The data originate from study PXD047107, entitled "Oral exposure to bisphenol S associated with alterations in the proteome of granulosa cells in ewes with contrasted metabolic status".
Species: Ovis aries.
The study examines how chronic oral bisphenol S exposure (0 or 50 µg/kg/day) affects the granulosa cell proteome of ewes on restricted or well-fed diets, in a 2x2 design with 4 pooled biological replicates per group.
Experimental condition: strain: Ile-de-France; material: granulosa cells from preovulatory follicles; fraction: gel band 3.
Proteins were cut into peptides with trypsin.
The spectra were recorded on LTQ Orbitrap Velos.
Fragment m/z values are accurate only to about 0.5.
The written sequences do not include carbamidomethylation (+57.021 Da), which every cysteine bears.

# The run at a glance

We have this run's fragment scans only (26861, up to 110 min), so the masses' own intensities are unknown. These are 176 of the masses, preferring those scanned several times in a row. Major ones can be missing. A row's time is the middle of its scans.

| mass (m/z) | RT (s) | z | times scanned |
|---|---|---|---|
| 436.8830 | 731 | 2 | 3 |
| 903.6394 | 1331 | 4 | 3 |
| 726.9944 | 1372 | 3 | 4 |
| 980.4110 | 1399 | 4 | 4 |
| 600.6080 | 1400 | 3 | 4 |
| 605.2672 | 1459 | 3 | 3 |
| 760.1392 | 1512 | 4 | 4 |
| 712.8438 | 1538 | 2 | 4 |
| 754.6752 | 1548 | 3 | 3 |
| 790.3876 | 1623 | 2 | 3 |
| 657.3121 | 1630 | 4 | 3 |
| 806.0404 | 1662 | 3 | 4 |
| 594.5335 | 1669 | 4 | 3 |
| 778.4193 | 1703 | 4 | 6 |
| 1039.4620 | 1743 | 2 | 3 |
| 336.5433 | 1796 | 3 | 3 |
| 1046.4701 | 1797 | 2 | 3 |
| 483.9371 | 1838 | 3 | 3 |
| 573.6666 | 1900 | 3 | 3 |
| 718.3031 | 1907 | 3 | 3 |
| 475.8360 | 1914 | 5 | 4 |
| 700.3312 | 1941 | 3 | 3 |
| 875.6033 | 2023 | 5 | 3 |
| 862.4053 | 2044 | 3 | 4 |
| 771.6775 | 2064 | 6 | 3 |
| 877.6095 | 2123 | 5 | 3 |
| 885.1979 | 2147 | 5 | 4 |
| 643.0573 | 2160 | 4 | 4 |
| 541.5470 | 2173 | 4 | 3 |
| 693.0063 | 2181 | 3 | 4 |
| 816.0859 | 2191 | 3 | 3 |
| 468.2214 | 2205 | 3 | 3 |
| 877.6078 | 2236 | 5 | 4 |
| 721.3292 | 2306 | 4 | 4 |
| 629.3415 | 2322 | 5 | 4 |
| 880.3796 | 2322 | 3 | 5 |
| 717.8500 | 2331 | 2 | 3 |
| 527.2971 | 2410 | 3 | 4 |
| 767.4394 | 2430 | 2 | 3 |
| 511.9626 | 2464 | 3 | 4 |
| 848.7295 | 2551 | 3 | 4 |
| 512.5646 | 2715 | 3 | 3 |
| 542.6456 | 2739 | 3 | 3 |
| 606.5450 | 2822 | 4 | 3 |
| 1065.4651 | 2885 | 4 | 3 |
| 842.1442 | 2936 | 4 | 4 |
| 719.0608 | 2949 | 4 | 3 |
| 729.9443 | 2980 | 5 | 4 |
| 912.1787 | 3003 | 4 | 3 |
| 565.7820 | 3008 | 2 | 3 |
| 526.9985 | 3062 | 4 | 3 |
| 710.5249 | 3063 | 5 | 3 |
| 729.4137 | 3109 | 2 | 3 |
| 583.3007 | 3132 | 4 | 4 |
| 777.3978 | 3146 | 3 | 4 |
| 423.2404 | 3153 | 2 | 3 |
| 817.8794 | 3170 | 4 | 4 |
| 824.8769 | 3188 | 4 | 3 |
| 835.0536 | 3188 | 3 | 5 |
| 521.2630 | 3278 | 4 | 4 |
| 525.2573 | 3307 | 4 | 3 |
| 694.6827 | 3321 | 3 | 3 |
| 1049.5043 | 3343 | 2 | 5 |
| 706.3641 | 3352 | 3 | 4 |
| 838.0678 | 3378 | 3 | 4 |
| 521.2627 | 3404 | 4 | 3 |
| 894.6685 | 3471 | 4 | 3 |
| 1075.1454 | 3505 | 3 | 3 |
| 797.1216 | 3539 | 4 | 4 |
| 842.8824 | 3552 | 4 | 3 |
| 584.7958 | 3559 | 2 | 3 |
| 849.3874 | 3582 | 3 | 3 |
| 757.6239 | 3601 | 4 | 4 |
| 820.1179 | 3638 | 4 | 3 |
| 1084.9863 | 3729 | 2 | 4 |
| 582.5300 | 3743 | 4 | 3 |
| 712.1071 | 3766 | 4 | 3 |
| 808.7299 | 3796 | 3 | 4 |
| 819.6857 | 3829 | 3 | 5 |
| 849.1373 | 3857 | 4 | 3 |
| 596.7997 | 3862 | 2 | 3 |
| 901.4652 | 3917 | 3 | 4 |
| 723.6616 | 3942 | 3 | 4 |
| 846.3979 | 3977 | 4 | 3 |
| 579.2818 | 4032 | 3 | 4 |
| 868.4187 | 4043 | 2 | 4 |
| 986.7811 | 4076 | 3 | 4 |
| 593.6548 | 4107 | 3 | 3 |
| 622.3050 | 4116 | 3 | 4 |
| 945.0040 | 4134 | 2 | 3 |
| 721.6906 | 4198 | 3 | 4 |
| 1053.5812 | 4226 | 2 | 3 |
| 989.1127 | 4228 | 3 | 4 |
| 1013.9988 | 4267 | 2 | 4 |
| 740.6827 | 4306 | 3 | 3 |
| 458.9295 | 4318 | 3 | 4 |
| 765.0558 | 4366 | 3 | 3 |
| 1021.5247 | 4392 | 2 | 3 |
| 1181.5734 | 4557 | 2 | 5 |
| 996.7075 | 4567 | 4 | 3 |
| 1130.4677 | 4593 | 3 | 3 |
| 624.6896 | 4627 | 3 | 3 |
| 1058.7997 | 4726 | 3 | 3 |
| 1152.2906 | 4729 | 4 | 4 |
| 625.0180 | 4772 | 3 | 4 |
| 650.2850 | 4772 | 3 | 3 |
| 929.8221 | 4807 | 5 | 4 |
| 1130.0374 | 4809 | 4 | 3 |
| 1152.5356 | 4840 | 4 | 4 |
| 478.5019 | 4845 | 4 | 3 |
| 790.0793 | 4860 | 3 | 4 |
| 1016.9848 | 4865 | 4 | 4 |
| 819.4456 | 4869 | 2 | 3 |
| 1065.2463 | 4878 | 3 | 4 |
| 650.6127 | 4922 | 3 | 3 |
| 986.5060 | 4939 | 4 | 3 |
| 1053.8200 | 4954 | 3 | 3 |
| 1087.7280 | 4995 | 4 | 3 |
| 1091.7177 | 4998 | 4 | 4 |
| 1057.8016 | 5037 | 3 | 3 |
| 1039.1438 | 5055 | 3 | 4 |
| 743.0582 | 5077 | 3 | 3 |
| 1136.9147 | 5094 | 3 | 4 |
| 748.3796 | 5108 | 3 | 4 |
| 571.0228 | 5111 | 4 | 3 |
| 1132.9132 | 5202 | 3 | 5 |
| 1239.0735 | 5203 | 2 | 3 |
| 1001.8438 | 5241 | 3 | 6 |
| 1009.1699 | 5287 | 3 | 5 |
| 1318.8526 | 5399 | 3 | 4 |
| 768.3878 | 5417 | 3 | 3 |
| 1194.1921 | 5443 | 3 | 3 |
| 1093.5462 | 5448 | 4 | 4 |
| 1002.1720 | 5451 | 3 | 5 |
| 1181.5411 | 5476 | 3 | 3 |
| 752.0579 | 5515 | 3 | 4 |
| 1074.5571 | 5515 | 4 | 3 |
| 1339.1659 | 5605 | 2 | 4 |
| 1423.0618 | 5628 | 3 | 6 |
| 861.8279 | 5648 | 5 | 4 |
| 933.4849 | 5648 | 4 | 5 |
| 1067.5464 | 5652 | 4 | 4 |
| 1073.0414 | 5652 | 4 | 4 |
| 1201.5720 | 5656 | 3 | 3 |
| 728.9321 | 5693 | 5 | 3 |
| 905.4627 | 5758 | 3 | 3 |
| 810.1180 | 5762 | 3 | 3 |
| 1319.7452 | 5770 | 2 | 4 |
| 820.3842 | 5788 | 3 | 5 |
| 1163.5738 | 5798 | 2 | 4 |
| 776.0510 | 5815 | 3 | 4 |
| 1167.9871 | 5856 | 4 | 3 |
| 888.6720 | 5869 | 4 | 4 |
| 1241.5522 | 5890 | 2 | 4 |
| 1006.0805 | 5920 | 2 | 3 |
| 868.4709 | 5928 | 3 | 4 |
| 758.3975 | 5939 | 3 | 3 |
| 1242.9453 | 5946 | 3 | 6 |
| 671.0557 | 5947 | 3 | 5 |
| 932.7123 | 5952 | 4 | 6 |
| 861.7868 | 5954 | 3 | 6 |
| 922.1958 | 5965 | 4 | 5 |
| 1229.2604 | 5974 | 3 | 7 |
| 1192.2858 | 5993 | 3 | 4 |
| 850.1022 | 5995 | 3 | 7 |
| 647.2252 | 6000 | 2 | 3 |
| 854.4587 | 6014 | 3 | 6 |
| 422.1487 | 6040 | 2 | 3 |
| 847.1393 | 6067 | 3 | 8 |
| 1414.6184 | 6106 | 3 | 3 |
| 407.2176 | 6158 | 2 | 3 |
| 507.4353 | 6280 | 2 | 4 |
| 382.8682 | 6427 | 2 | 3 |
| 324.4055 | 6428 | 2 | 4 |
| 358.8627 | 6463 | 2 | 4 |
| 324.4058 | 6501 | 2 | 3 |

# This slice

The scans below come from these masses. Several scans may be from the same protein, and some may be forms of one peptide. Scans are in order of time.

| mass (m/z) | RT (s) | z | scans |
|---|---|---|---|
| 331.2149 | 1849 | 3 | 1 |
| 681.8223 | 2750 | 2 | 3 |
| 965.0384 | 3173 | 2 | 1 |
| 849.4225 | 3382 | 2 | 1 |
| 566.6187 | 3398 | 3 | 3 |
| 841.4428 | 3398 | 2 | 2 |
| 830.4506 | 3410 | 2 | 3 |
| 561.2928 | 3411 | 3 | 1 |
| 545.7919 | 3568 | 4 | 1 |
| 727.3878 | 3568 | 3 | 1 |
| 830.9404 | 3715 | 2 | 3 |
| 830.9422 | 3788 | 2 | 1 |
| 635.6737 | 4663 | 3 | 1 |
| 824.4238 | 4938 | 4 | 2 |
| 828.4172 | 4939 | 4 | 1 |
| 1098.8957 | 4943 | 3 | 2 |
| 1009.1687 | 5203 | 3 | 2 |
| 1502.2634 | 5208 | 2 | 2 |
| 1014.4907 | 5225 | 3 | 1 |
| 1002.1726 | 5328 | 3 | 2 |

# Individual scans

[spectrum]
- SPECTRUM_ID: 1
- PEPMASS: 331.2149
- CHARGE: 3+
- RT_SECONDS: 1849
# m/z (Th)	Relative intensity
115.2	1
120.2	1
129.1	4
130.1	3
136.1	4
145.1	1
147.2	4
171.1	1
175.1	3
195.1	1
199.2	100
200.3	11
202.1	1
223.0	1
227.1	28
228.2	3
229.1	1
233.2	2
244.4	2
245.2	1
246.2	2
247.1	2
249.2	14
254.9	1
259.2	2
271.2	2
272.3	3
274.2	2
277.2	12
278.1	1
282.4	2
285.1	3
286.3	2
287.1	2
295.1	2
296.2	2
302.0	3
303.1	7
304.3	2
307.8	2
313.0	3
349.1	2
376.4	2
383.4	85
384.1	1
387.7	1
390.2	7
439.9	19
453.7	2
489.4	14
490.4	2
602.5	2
What each peak is: 147.2 is y1+, 246.2 is y2+, 439.9 is y7++, 227.1 is b2+, 129.1 is y1-H2O+, 199.2 is a2+, 383.4 is b3+ or y6++, 136.1 is immonium Y
Likeliest peptide: LLRYLSVK
Confidence: probable, 90%
From: Myotubularin related protein 14 (MTMR14, A0AC11EBP4)

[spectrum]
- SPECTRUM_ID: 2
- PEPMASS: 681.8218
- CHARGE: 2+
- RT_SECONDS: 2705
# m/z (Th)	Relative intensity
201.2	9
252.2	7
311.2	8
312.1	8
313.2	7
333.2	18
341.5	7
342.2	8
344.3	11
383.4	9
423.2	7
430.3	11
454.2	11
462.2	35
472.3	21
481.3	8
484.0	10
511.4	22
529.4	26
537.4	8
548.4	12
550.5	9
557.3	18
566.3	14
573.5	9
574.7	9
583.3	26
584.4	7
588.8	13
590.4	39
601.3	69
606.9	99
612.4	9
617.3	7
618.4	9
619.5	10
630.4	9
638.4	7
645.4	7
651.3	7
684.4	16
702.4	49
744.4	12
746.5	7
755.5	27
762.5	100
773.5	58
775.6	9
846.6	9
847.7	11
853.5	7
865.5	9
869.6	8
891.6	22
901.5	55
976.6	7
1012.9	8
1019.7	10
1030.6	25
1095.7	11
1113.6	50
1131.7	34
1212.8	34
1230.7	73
What each peak is: 333.2 is y3+, 462.2 is y4+, 590.4 is y5+, 762.5 is y7+, 891.6 is y8+, 344.3 is b3+, 472.3 is b4+, 601.3 is b5+, 702.4 is b6+, 773.5 is b7+, 901.5 is b8+, 1030.6 is b9+, 1131.7 is b10+, 1230.7 is b11+, 744.4 is y7-H2O+, 454.2 is b4-H2O+, 583.3 is b5-H2O+, 684.4 is b6-H2O+, 755.5 is b7-H2O+, 1113.6 is b10-H2O+
Likeliest peptide: ETLQETAQETVN
Confidence: confident, 99%
From: Uncharacterized protein (LOC114117619, A0AC11D390)

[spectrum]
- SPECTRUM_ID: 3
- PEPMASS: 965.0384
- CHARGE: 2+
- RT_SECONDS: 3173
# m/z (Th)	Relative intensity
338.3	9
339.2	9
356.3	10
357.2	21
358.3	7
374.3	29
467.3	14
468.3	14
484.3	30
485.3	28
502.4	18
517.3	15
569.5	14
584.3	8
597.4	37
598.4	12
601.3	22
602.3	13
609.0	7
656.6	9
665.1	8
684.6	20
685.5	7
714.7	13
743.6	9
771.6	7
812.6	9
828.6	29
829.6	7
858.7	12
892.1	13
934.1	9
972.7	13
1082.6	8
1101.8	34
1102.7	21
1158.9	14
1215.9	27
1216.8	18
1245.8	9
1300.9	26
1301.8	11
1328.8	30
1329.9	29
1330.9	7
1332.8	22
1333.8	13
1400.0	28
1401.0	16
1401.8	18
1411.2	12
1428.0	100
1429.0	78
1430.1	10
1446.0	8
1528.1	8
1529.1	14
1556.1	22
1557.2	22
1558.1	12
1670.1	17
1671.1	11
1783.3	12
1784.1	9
What each peak is: 374.3 is y3+, 502.4 is y4+, 601.3 is y5+, 714.7 is y6+, 828.6 is y7+, 1158.9 is y10+, 1245.8 is y11+, 1332.8 is y12+, 1446.0 is y13+, 597.4 is b5+, 684.6 is b6+, 771.6 is b7+, 858.7 is b8+, 972.7 is b9+, 1101.8 is b10+, 1215.9 is b11+, 1328.8 is b12+, 665.1 is b12++, 1428.0 is b13+, 1556.1 is b14+, 1670.1 is b15+, 1783.3 is b16+, 892.1 is b16++, 356.3 is y3-H2O+, 357.2 is y3-NH3+, 584.3 is y5-NH3+, 467.3 is b4-NH3+, 569.5 is a5+, 656.6 is a6+, 743.6 is a7+, 1400.0 is a13+, 484.3 is b4+ or y4-H2O+, 358.3 is y3-NH3+ M+1, 598.4 is b5+ M+1, 685.5 is b6+ M+1, 829.6 is y7+ M+1, 1102.7 is b10+ M+1, 1216.8 is b11+ M+1, 1329.9 is b12+ M+1, 1333.8 is y12+ M+1, 1429.0 is b13+ M+1, 1557.2 is b14+ M+1, 1671.1 is b15+ M+1
Likeliest peptide: IRTIISSSNENLVQNLK
Confidence: confident, 99%
From: Uncharacterized protein (LOC114117619, A0AC11D390)

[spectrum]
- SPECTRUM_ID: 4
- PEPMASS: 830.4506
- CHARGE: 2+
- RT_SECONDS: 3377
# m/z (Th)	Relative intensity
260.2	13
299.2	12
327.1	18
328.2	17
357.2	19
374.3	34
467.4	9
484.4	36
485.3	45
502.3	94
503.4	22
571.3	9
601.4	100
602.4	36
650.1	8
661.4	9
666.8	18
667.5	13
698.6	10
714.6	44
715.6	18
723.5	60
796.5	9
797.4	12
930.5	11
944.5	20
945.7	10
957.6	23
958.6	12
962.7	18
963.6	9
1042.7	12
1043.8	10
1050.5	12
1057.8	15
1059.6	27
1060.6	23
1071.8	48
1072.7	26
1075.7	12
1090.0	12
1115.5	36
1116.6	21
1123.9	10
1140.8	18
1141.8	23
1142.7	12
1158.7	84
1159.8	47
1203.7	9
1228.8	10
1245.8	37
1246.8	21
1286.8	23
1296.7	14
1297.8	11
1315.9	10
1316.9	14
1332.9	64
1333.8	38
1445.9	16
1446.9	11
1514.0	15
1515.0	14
Against scan 3, the neutral mass is about 269.18 Da lighter. Recurring here: scan 3's y3+, y5+, y6+, y10+, y11+, y12+ and y13+. Shifted by that mass: scan 3's b12+ to 1059.6 (b10+ here), b14+ to 1286.8 (b12+ here), b16+ to 1514.0 (b14+ here).
What each peak is: 260.2 is y2+, 374.3 is y3+, 601.4 is y5+, 714.6 is y6+, 957.6 is y8+, 1071.8 is y9+, 1158.7 is y10+, 1245.8 is y11+, 1332.9 is y12+, 1445.9 is y13+, 723.5 is y13++, 1059.6 is b10+, 1286.8 is b12+, 1514.0 is b14+, 357.2 is y3-NH3+, 571.3 is b6-H2O+, 1042.7 is b10-NH3+, 484.4 is b5-H2O+ or y4-H2O+, 502.3 is y4+ or b5+, 602.4 is y5+ M+1, 715.6 is y6+ M+1, 958.6 is y8+ M+1, 1043.8 is b10-NH3+ M+1, 1072.7 is y9+ M+1, 1159.8 is y10+ M+1, 1246.8 is y11+ M+1, 1333.8 is y12+ M+1, 1446.9 is y13+ M+1, 1515.0 is b14+ M+1
Likeliest peptide: TIISSSNENLVQNLK
Confidence: confident, 99%
From: Uncharacterized protein (LOC114117619, A0AC11D390)

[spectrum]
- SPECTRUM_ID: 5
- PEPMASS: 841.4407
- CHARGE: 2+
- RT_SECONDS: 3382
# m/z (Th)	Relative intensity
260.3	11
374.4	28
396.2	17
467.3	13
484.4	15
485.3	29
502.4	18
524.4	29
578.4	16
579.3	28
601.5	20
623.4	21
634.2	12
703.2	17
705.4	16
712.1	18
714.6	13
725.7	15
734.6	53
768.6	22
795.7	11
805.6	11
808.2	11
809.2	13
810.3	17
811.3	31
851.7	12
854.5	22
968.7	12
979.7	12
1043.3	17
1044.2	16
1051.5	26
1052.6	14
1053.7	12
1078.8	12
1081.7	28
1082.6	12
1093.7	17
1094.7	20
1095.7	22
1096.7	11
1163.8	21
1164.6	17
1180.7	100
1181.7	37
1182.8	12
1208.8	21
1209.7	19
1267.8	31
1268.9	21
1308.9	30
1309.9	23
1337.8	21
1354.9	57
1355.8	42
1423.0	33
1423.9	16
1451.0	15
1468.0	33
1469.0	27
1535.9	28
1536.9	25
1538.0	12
Compared with scan 4, the neutral mass is about 21.98 Da heavier. Recurring here: that scan's y2+, y3+, y5+ and y6+. Moved by the same mass: that scan's b10+ to 1081.7, b12+ to 1308.9, b14+ to 1535.9, y8+ to 979.7, y9+ to 1093.7.
What each peak is: 260.3 is y2+, 374.4 is y3+, 601.5 is y5+, 714.6 is y6+, 979.7 is y8+, 1093.7 is y9+, 1180.7 is y10+, 1267.8 is y11+, 1354.9 is y12+, 1468.0 is y13+, 734.6 is y13++, 854.5 is b8+, 968.7 is b9+, 1081.7 is b10+, 1308.9 is b12+, 1423.0 is b13+, 1535.9 is b14+, 1337.8 is y12-NH3+, 484.4 is b5-H2O+ or y4-H2O+, 502.4 is y4+ or b5+, 1163.8 is b11-NH3+ or y10-NH3+, 1082.6 is b10+ M+1, 1181.7 is y10+ M+1, 1268.9 is y11+ M+1, 1309.9 is b12+ M+1, 1355.8 is y12+ M+1, 1423.9 is b13+ M+1, 1469.0 is y13+ M+1, 1536.9 is b14+ M+1
Likeliest peptide: TIISSSNENLVQNLK, carrying a sodium ion in place of a proton (+21.982 Da) at an undetermined site
Confidence: probable, 90%
From: Uncharacterized protein (LOC114117619, A0AC11D390)

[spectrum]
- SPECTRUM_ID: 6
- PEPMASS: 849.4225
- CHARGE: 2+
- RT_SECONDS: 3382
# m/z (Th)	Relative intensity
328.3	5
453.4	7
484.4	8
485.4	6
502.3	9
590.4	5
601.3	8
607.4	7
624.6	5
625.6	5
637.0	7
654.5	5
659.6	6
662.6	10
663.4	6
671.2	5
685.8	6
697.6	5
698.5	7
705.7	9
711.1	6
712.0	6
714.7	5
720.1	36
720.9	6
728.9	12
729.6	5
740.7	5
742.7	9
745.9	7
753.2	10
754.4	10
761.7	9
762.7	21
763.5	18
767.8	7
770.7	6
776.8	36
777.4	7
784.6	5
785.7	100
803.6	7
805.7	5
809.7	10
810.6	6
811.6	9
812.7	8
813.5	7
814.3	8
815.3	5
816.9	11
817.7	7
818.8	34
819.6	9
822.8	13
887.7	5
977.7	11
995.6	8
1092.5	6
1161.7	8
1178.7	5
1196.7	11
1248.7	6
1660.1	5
What each peak is: 601.3 is y5+, 714.7 is y6+, 995.6 is y8+, 685.8 is y12++, 742.7 is y13++, 328.3 is b3+, 697.6 is y6-NH3+, 811.6 is y7-NH3+, 1092.5 is y9-NH3+, 502.3 is y4+ or b5+, 1196.7 is y10+ or b11+
Likeliest peptide: TIISSSNENLVQNLK with a calcium ion in place of two protons (+37.947 Da) (unlocalised)
Confidence: possible, 40%
From: Uncharacterized protein (LOC114117619, A0AC11D390), if the peptide is right

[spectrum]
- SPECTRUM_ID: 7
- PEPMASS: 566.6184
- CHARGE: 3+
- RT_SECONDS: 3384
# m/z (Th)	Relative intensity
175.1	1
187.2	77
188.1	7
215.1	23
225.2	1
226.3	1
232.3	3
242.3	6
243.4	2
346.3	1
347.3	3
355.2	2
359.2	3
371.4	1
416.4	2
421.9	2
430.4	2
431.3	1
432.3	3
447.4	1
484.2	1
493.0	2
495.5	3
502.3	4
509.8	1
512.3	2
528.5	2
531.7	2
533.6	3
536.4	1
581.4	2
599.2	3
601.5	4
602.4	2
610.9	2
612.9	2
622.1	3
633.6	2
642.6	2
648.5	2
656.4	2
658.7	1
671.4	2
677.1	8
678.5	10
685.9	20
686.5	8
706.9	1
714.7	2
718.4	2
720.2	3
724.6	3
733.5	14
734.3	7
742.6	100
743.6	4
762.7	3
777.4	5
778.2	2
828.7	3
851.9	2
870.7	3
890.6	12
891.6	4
What each peak is: 601.5 is y5+, 828.7 is y7+, 642.6 is y11++, 685.9 is y12++, 742.6 is y13++, 215.1 is b2+, 242.3 is y2-H2O+, 733.5 is y13-H2O++, 187.2 is a2+, 602.4 is y5+ M+1
Likeliest peptide: TIISSSNENLVQNLK with a calcium ion in place of two protons (+37.947 Da); the site is not settled
Confidence: probable, 90%
From: Uncharacterized protein (LOC114117619, A0AC11D390)

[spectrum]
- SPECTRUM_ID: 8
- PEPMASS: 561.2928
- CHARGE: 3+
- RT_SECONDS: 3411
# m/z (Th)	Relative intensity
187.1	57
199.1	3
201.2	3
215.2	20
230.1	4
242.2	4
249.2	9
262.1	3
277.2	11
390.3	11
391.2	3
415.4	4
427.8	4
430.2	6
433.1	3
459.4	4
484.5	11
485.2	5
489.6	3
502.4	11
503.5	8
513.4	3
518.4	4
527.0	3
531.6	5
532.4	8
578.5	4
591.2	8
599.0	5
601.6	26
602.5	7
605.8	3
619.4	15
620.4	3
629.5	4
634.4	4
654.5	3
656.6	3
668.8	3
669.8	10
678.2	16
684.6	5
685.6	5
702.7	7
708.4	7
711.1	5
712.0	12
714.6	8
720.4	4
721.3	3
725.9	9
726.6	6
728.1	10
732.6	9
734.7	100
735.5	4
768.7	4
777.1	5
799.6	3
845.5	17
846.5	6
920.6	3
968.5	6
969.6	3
What each peak is: 601.6 is y5+, 714.6 is y6+, 678.2 is y12++, 734.7 is y13++, 215.2 is b2+, 415.4 is b4+, 427.8 is b8++, 968.5 is b9+, 712.0 is b13++, 532.4 is b10-H2O++, 187.1 is a2+, 502.4 is y4+ or b5+, 602.5 is y5+ M+1, 969.6 is b9+ M+1
Likeliest peptide: TIISSSNENLVQNLK, carrying a sodium ion in place of a proton (+21.982 Da) at an undetermined site
Confidence: possible, 40%
From: Uncharacterized protein (LOC114117619, A0AC11D390), if the peptide is right

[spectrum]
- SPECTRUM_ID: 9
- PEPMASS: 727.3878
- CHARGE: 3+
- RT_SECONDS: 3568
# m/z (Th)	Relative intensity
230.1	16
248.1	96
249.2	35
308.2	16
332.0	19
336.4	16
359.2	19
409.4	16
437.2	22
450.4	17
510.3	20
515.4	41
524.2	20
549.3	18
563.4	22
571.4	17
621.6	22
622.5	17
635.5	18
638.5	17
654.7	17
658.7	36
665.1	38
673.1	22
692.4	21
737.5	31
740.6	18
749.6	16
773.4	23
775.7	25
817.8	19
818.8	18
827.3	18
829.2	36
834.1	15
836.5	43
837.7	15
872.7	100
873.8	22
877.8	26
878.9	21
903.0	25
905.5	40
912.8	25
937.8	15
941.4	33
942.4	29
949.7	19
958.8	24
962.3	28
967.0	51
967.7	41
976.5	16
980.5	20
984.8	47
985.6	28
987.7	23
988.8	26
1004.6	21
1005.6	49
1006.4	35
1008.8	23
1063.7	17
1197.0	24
What each peak is: 248.1 is y2+, 563.4 is y4+, 692.4 is y5+, 905.5 is y7+, 1004.6 is y8+, 673.1 is y11++, 515.4 is y13+++, 829.2 is y14++, 872.7 is y15++, 941.4 is y16++, 1005.6 is y17++, 437.2 is b4+, 524.2 is b5+, 737.5 is b7+, 836.5 is b8+, 949.7 is b9+, 1063.7 is b10+, 638.5 is b12++, 903.0 is b16++, 967.0 is b17++, 230.1 is y2-H2O+, 359.2 is y3-H2O+, 837.7 is b8+ M+1
Likeliest peptide: AVEHSNVVINLVGREWETK
Confidence: confident, 99%
From: NADH dehydrogenase [ubiquinone] 1 alpha subcomplex subunit 9, mitochondrial (JEQ12_015054, A0A6P3E3I5)

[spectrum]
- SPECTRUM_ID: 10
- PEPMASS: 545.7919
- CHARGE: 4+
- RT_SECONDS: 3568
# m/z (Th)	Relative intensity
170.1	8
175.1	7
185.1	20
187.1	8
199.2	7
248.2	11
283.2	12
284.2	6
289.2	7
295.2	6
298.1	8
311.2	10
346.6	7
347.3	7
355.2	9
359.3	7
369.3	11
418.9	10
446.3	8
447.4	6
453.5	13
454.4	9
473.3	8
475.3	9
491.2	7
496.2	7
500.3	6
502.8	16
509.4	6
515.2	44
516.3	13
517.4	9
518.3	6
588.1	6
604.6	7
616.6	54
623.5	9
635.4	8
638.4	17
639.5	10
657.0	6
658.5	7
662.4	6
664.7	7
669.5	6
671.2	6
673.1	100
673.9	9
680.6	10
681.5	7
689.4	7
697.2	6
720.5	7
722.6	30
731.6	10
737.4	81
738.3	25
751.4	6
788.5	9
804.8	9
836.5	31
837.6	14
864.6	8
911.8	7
The same neutral mass as scan 9, in a different charge state and at about the same time. Recurring here: that scan's b7+, b8+, y2+, y11++ and y13+++.
What each peak is: 248.2 is y2+, 453.5 is y7++, 502.8 is y8++, 616.6 is y10++, 673.1 is y11++, 722.6 is y12++, 515.2 is y13+++, 737.4 is b7+, 369.3 is b7++, 836.5 is b8+, 418.9 is b8++, 475.3 is b9++, 359.3 is y3-H2O+, 638.4 is b6+ or b12++, 738.3 is b7+ M+1, 837.6 is b8+ M+1
Likeliest peptide: AVEHSNVVINLVGREWETK
Confidence: confident, 99%
From: NADH dehydrogenase [ubiquinone] 1 alpha subcomplex subunit 9, mitochondrial (JEQ12_015054, A0A6P3E3I5)

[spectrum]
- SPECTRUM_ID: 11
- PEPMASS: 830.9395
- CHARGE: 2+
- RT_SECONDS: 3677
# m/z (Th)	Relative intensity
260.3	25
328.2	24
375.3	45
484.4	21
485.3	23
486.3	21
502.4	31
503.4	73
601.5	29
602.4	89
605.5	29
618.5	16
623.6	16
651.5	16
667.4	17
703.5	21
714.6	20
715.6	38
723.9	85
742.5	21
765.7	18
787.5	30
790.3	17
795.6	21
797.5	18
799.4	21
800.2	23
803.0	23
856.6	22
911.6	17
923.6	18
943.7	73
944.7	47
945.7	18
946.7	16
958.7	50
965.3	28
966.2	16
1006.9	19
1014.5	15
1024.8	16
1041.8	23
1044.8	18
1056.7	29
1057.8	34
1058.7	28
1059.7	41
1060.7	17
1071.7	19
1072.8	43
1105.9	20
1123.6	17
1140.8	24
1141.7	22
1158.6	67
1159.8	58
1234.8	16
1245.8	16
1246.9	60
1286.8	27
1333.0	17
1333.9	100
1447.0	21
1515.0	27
Against scan 4, the neutral mass is about 0.98 Da heavier. Shared peaks include scan 4's b10+, b12+, y2+ and y13++.
What each peak is: 260.3 is y2+, 375.3 is y3+, 503.4 is y4+, 602.4 is y5+, 715.6 is y6+, 958.7 is y8+, 1072.8 is y9+, 1246.9 is y11+, 1333.9 is y12+, 667.4 is y12++, 1447.0 is y13+, 723.9 is y13++, 328.2 is b3+, 502.4 is b5+, 703.5 is b7+, 1059.7 is b10+, 1158.6 is b11+, 1286.8 is b12+, 1515.0 is b14+, 484.4 is b5-H2O+, 1041.8 is b10-H2O+, 1140.8 is b11-H2O+, 1060.7 is b10+ M+1, 1141.7 is b11-H2O+ M+1
Likeliest peptide: TIISSSNENLVQN(+0.98)LK
Confidence: probable, 95%
From: Uncharacterized protein (LOC114117619, A0AC11D390)

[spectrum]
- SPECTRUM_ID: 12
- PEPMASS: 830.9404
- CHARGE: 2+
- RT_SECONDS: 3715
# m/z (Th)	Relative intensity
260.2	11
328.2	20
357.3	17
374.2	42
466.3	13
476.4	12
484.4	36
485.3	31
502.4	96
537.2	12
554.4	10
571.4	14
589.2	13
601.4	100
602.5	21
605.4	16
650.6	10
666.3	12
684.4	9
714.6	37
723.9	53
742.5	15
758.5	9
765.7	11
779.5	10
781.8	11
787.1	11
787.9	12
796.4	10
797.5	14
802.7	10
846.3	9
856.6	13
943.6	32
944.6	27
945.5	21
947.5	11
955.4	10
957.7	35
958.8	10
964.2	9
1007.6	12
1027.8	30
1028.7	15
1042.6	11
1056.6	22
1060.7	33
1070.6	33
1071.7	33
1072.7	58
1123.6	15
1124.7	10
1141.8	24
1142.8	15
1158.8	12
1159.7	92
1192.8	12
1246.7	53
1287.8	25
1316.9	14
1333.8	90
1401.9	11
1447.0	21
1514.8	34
The same precursor as scan 11. A modification may sit on another residue here, which would move the fragments between the two sites. The peaks in common include that scan's b3+, b14+, y2+, y9+, y11+, y12+, y13+ and y13++.
What each peak is: 260.2 is y2+, 374.2 is y3+, 601.4 is y5+, 714.6 is y6+, 957.7 is y8+, 1072.7 is y9+, 537.2 is y9++, 1159.7 is y10+, 1246.7 is y11+, 1333.8 is y12+, 1447.0 is y13+, 723.9 is y13++, 328.2 is b3+, 589.2 is b6+, 947.5 is b9+, 1060.7 is b10+, 1287.8 is b12+, 1401.9 is b13+, 1514.8 is b14+, 357.3 is y3-NH3+, 571.4 is b6-H2O+, 1042.6 is b10-H2O+, 484.4 is b5-H2O+ or y4-H2O+, 502.4 is y4+ or b5+, 1141.8 is b11-H2O+ or y10-H2O+, 602.5 is y5+ M+1, 958.8 is y8+ M+1
Likeliest peptide: TIISSSN(+0.98)ENLVQNLK
Confidence: possible, 60%
Could also be: TIISSSNEN(+0.98)LVQNLK (unlikely, 35%)
From: Uncharacterized protein (LOC114117619, A0AC11D390)

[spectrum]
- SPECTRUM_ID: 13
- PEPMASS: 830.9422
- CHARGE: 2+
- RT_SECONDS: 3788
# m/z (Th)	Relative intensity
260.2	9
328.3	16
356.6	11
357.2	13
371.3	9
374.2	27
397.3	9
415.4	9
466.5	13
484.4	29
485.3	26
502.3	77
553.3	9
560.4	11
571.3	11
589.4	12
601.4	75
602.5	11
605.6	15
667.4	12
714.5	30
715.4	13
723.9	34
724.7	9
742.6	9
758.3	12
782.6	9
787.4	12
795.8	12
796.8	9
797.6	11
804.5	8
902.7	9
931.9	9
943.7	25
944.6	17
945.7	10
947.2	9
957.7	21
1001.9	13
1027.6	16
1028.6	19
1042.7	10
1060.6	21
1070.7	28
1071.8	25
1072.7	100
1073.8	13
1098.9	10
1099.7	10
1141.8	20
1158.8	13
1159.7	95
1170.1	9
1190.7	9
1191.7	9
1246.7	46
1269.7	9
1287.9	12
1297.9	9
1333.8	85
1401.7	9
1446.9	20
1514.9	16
Same precursor as scan 11, but 2 min later. A modification may sit on another residue here, which would move the fragments between the two sites. Shared peaks include that scan's b14+, y2+, y9+, y11+, y12+, y12++, y13+ and y13++.
What each peak is: 260.2 is y2+, 374.2 is y3+, 601.4 is y5+, 714.5 is y6+, 957.7 is y8+, 1072.7 is y9+, 1159.7 is y10+, 1246.7 is y11+, 1333.8 is y12+, 667.4 is y12++, 1446.9 is y13+, 723.9 is y13++, 328.3 is b3+, 415.4 is b4+, 589.4 is b6+, 1060.6 is b10+, 1287.9 is b12+, 1401.7 is b13+, 1514.9 is b14+, 397.3 is b4-H2O+, 571.3 is b6-H2O+, 1269.7 is b12-H2O+, 484.4 is b5-H2O+ or y4-H2O+, 502.3 is b5+ or y4+, 602.5 is y5+ M+1, 715.4 is y6+ M+1, 1073.8 is y9+ M+1
Likeliest peptide: TIISSSN(+0.98)ENLVQNLK
Confidence: probable, 90%
Could also be: TIISSSNEN(+0.98)LVQNLK (unlikely, 5%)
From: Uncharacterized protein (LOC114117619, A0AC11D390)

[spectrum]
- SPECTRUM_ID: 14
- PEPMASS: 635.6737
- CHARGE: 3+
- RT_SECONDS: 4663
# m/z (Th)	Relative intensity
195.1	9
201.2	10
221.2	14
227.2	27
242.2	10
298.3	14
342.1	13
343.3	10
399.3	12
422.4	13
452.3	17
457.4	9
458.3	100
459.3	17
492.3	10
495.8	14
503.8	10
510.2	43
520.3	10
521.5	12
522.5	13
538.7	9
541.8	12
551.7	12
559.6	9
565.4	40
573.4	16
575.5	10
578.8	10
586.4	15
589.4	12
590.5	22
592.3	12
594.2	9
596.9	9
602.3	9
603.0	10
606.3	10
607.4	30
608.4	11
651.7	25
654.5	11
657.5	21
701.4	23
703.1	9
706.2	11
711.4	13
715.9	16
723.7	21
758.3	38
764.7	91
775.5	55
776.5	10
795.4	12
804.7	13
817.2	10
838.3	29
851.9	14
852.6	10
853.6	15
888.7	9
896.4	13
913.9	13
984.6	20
What each peak is: 492.3 is y4+, 607.4 is y5+, 775.5 is y7+, 452.3 is y8++, 565.4 is y10++, 715.9 is y13++, 764.7 is y14++, 510.2 is y14+++, 888.7 is y16++, 758.3 is b7-H2O+ or y7-NH3+, 608.4 is y5+ M+1, 776.5 is y7+ M+1
Likeliest peptide: ETFPEATIIKPADIFGR
Confidence: confident, 99%
From: NADH dehydrogenase [ubiquinone] 1 alpha subcomplex subunit 9, mitochondrial (JEQ12_015054, A0A6P3E3I5)

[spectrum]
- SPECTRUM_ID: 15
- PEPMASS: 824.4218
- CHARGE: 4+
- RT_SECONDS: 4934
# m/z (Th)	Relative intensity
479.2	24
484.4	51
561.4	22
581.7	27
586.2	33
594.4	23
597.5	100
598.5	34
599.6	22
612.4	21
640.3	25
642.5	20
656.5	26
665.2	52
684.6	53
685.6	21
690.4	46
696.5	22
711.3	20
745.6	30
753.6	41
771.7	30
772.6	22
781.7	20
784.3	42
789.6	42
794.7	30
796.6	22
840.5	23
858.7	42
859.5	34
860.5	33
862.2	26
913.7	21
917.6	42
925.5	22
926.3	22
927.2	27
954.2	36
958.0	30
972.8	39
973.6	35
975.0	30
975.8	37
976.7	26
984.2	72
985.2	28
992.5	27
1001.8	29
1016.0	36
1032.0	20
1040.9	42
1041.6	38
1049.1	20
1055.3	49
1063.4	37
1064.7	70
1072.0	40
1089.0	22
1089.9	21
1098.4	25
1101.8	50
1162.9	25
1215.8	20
Compared with scan 3, the neutral mass is about 1365.60 Da heavier. Recurring here: scan 3's b5+, b6+, b7+, b8+, b9+, b10+, b11+ and b12++.
What each peak is: 484.4 is y4+, 612.4 is y5+, 913.7 is y8+, 1041.6 is y9+, 984.2 is y17++, 1040.9 is y18++, 597.5 is b5+, 684.6 is b6+, 771.7 is b7+, 858.7 is b8+, 972.8 is b9+, 1101.8 is b10+, 1215.8 is b11+, 665.2 is b12++, 594.4 is y5-H2O+, 753.6 is b7-H2O+, 598.5 is b5+ M+1, 685.6 is b6+ M+1
Likeliest peptide: IRTIISSSNENLVQNLKETLQETAQETVN and a sodium ion in place of a proton (+21.982 Da), position not fixed by the fragments
Confidence: probable, 90%
From: Uncharacterized protein (LOC114117619, A0AC11D390)

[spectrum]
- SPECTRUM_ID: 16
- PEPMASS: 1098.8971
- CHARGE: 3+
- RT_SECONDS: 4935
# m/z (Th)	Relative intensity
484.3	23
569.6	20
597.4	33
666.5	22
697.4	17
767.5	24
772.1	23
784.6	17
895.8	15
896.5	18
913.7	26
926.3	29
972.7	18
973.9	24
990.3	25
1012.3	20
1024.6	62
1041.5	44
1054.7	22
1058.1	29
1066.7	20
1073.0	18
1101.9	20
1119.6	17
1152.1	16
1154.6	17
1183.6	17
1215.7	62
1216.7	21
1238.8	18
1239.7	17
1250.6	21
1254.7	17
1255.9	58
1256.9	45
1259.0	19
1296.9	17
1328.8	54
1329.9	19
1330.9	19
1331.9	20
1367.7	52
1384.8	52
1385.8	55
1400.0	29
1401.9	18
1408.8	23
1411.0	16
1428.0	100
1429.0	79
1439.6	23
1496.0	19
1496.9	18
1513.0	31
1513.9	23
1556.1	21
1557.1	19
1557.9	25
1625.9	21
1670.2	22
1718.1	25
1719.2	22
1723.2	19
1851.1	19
The same neutral mass as scan 15, in a different charge state and at about the same time. Shared peaks include scan 15's b5+, b9+, b10+, b11+, y4+, y8+ and y9+.
What each peak is: 484.3 is y4+, 784.6 is y7+, 913.7 is y8+, 1041.5 is y9+, 1154.6 is y10+, 1255.9 is y11+, 1384.8 is y12+, 1513.0 is y13+, 1625.9 is y14+, 597.4 is b5+, 972.7 is b9+, 1101.9 is b10+, 1215.7 is b11+, 1328.8 is b12+, 1428.0 is b13+, 1556.1 is b14+, 1670.2 is b15+, 767.5 is y7-NH3+, 896.5 is y8-NH3+, 1024.6 is y9-NH3+, 1367.7 is y12-NH3+, 1851.1 is y16-NH3+, 569.6 is a5+, 1400.0 is a13+, 666.5 is y6-NH3+ or b6-H2O+, 1216.7 is b11+ M+1, 1256.9 is y11+ M+1, 1329.9 is b12+ M+1, 1385.8 is y12+ M+1, 1429.0 is b13+ M+1, 1513.9 is y13+ M+1, 1557.1 is b14+ M+1
Likeliest peptide: IRTIISSSNENLVQNLKETLQETAQETVN + a sodium ion in place of a proton (+21.982 Da) (site open)
Confidence: probable, 90%
From: Uncharacterized protein (LOC114117619, A0AC11D390)

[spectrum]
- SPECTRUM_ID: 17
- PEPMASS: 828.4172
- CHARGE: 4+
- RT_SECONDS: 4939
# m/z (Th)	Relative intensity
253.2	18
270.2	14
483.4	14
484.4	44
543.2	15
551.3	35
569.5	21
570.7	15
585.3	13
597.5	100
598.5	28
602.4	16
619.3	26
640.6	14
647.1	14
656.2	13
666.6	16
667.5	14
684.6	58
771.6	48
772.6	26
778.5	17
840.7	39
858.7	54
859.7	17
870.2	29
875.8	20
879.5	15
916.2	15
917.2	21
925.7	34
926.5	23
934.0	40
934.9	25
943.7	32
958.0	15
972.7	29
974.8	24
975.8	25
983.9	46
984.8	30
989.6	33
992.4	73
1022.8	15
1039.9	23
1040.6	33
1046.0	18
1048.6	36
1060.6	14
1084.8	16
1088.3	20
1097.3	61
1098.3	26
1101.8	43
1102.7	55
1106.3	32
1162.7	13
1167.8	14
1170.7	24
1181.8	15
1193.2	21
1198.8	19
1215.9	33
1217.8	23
What each peak is: 1170.7 is y10+, 992.4 is y17++, 1048.6 is y18++, 270.2 is b2+, 484.4 is b4+, 597.5 is b5+, 684.6 is b6+, 771.6 is b7+, 858.7 is b8+, 972.7 is b9+, 1101.8 is b10+, 551.3 is b10++, 778.5 is b14++, 666.6 is b6-H2O+, 840.7 is b8-H2O+, 1198.8 is b11-NH3+, 598.5 is b5+ M+1, 772.6 is b7+ M+1, 859.7 is b8+ M+1
Likeliest peptide: IRTIISSSNENLVQNLKETLQETAQETVN, carrying a calcium ion in place of two protons (+37.947 Da) at an undetermined site
Confidence: possible, 40%
From: Uncharacterized protein (LOC114117619, A0AC11D390), if the peptide is right

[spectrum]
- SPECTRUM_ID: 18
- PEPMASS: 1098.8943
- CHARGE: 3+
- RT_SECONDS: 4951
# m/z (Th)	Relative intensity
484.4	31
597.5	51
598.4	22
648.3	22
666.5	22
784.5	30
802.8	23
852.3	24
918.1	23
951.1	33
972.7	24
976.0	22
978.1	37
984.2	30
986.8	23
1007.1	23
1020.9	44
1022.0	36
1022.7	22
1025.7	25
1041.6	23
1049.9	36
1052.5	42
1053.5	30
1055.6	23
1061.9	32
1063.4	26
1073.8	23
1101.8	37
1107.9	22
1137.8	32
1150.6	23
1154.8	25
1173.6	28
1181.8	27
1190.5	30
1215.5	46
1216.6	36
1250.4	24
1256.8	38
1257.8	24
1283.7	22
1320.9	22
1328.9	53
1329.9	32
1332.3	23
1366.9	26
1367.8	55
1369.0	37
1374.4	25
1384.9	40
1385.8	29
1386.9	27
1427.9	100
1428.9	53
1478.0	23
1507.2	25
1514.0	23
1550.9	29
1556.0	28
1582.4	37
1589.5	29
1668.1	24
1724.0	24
What each peak is: 484.4 is y4+, 784.5 is y7+, 1041.6 is y9+, 1154.8 is y10+, 1384.9 is y12+, 984.2 is y17++, 597.5 is b5+, 972.7 is b9+, 1101.8 is b10+, 1215.5 is b11+, 1328.9 is b12+, 1427.9 is b13+, 1556.0 is b14+, 1020.9 is b18++, 1073.8 is a10+, 666.5 is b6-H2O+ or y6-NH3+, 598.4 is b5+ M+1, 1216.6 is b11+ M+1, 1329.9 is b12+ M+1, 1385.8 is y12+ M+1, 1428.9 is b13+ M+1
Likeliest peptide: IRTIISSSNENLVQNLKETLQETAQETVN + a sodium ion in place of a proton (+21.982 Da) (site open)
Confidence: possible, 40%
From: Uncharacterized protein (LOC114117619, A0AC11D390), if the peptide is right

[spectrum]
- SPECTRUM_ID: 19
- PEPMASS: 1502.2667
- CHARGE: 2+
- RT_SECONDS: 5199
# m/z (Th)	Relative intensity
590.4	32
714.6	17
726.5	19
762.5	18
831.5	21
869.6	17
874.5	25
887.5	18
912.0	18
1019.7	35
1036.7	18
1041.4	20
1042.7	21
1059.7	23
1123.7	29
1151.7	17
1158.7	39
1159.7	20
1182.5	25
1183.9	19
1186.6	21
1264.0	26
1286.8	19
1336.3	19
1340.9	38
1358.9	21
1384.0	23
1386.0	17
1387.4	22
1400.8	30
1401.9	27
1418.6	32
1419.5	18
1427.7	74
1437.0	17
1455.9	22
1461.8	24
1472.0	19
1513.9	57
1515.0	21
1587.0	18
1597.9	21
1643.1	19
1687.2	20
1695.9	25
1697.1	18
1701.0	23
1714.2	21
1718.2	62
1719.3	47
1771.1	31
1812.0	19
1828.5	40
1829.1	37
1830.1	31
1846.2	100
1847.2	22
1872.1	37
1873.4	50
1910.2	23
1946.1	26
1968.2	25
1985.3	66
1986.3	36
Against scan 4, the neutral mass is about 1343.63 Da heavier. The peaks in common include that scan's b10+, b12+ and b14+.
What each peak is: 590.4 is y5+, 762.5 is y7+, 1019.7 is y9+, 1846.2 is y16+, 1059.7 is b10+, 1158.7 is b11+, 1286.8 is b12+, 1400.8 is b13+, 1513.9 is b14+, 1771.1 is b16+, 1872.1 is b17+, 1985.3 is b18+, 1336.3 is b24++, 874.5 is y8-NH3+, 1587.0 is y14-NH3+, 1701.0 is y15-NH3+, 1829.1 is y16-NH3+, 1042.7 is b10-NH3+, 1968.2 is b18-NH3+, 1159.7 is b11+ M+1, 1401.9 is b13+ M+1, 1515.0 is b14+ M+1, 1830.1 is y16-NH3+ M+1, 1847.2 is y16+ M+1, 1986.3 is b18+ M+1
Likeliest peptide: TIISSSNENLVQNLKETLQETAQETVN
Confidence: probable, 90%
From: Uncharacterized protein (LOC114117619, A0AC11D390)

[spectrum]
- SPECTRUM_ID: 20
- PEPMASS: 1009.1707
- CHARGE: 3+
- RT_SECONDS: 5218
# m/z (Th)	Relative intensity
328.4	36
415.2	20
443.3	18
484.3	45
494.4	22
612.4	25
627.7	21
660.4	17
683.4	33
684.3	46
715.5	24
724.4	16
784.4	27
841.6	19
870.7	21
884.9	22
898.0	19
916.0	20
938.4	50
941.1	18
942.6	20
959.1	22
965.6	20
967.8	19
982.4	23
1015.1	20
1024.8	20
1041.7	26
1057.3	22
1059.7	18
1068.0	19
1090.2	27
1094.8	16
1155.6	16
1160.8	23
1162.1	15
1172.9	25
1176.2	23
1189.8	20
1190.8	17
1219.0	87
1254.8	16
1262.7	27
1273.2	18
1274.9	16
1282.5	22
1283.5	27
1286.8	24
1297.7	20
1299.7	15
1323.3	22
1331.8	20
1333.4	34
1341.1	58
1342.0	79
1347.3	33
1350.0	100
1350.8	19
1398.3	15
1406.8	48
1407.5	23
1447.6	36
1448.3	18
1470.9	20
What each peak is: none made
Likeliest peptide: unassigned

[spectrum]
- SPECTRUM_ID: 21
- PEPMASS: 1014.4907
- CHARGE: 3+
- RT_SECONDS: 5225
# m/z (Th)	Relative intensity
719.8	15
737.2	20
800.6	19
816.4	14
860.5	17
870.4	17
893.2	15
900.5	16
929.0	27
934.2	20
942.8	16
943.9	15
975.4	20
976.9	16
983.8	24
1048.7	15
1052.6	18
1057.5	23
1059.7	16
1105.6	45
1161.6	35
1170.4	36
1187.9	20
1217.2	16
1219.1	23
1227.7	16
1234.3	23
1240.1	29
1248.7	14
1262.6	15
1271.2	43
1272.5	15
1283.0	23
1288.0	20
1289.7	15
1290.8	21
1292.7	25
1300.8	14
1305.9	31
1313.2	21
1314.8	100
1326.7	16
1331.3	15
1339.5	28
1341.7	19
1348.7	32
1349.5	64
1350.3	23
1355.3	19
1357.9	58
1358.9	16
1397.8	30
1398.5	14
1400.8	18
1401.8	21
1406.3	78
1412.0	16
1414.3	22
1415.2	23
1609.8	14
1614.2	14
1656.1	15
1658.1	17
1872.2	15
What each peak is: 1170.4 is y10+, 1271.2 is y11+, 942.8 is y16++, 1105.6 is y19++, 1357.9 is y24++, 1414.3 is y25++, 1290.8 is b23++, 1355.3 is b24++
Likeliest peptide: TIISSSNENLVQNLKETLQETAQETVN with a calcium ion in place of two protons (+37.947 Da); the site is not settled
Confidence: probable, 90%
From: Uncharacterized protein (LOC114117619, A0AC11D390)

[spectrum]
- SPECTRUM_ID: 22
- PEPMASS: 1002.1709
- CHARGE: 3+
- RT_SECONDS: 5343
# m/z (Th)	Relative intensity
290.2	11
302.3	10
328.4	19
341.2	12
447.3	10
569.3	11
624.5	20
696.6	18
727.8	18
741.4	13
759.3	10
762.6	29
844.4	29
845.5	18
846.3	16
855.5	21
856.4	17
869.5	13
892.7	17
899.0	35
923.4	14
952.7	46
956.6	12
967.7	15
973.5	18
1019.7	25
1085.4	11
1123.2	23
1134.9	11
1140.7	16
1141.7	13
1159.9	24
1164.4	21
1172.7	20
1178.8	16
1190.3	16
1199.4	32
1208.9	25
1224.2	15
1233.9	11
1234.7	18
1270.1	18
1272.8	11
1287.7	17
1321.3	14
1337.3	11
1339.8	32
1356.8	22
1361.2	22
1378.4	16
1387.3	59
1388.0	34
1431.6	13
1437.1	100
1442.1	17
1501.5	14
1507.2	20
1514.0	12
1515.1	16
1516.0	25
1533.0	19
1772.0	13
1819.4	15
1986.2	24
What each peak is: 762.6 is y7+, 1019.7 is y9+, 1233.9 is y11+, 1208.9 is y21++, 328.4 is b3+, 1159.9 is b11+, 1515.1 is b14+, 1772.0 is b16+, 1986.2 is b18+, 1172.7 is b21++, 1387.3 is b25++, 1437.1 is b26++, 1199.4 is b22-H2O++, 1378.4 is b25-H2O++
Likeliest peptide: TIISSSN(+0.98)ENLVQNLKETLQETAQETVN
Confidence: possible, 40%
Could also be: TIISSSNEN(+0.98)LVQNLKETLQETAQETVN (unlikely, 30%)
From: Uncharacterized protein (LOC114117619, A0AC11D390), if the peptide is right

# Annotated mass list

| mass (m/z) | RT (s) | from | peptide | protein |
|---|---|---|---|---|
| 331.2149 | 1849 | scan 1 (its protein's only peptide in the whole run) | LLRYLSVK | MTMR14 (rests on one peptide) |
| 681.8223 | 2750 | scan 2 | ETLQETAQETVN | Uncharacterized protein (A0AC11D390) |
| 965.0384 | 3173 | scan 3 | IRTIISSSNENLVQNLK | Uncharacterized protein (A0AC11D390) |
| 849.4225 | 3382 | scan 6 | TIISSSNENLVQNLK and a calcium ion in place of two protons (+37.947 Da), position not fixed by the fragments (only a guess) | Uncharacterized protein (A0AC11D390), if the peptide is right |
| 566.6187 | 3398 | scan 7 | TIISSSNENLVQNLK and a calcium ion in place of two protons (+37.947 Da), position not fixed by the fragments | Uncharacterized protein (A0AC11D390) |
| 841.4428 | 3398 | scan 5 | TIISSSNENLVQNLK and a sodium ion in place of a proton (+21.982 Da), position not fixed by the fragments | Uncharacterized protein (A0AC11D390) |
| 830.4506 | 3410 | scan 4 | TIISSSNENLVQNLK | Uncharacterized protein (A0AC11D390) |
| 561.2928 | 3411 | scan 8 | TIISSSNENLVQNLK plus a sodium ion in place of a proton (+21.982 Da), site not determined (only a guess) | Uncharacterized protein (A0AC11D390), if the peptide is right |
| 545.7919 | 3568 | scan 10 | AVEHSNVVINLVGREWETK | NADH dehydrogenase [ubiquinone] 1 alpha subcomplex subunit 9, mitochondrial (A0A6P3E3I5) |
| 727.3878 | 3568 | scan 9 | AVEHSNVVINLVGREWETK | NADH dehydrogenase [ubiquinone] 1 alpha subcomplex subunit 9, mitochondrial (A0A6P3E3I5) |
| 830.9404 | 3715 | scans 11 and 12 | TIISSSNENLVQN(+0.98)LK | Uncharacterized protein (A0AC11D390) |
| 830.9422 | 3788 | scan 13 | TIISSSN(+0.98)ENLVQNLK (site uncertain) | Uncharacterized protein (A0AC11D390) |
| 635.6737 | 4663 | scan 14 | ETFPEATIIKPADIFGR | NADH dehydrogenase [ubiquinone] 1 alpha subcomplex subunit 9, mitochondrial (A0A6P3E3I5) |
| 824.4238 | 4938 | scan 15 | IRTIISSSNENLVQNLKETLQETAQETVN + a sodium ion in place of a proton (+21.982 Da) (site open) | Uncharacterized protein (A0AC11D390) |
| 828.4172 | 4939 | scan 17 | IRTIISSSNENLVQNLKETLQETAQETVN + a calcium ion in place of two protons (+37.947 Da) (site open) (only a guess) | Uncharacterized protein (A0AC11D390), if the peptide is right |
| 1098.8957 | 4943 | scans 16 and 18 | IRTIISSSNENLVQNLKETLQETAQETVN, carrying a sodium ion in place of a proton (+21.982 Da) at an undetermined site | Uncharacterized protein (A0AC11D390) |
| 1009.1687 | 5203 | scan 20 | not assigned | - |
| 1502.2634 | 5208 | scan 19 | TIISSSNENLVQNLKETLQETAQETVN | Uncharacterized protein (A0AC11D390) |
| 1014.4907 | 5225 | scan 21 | TIISSSNENLVQNLKETLQETAQETVN with a calcium ion in place of two protons (+37.947 Da); the site is not settled | Uncharacterized protein (A0AC11D390) |
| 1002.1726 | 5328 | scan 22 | TIISSSN(+0.98)ENLVQNLKETLQETAQETVN (only a guess) | Uncharacterized protein (A0AC11D390), if the peptide is right |

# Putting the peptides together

- Scans 2, 3, 4, 5, 7, 11, 12, 13, 15, 16, 19 and 21: 5 peptides of Uncharacterized protein (LOC114117619, A0AC11D390). These scans cover residues 300-328 of its 328 residues. Scans 6, 8, 17, 18 and 22 may belong here too.
- Scans 9, 10 and 14: 2 peptides of NADH dehydrogenase [ubiquinone] 1 alpha subcomplex subunit 9, mitochondrial (JEQ12_015054, A0A6P3E3I5). These scans cover residues 119-137 and 193-209 of its 380 residues.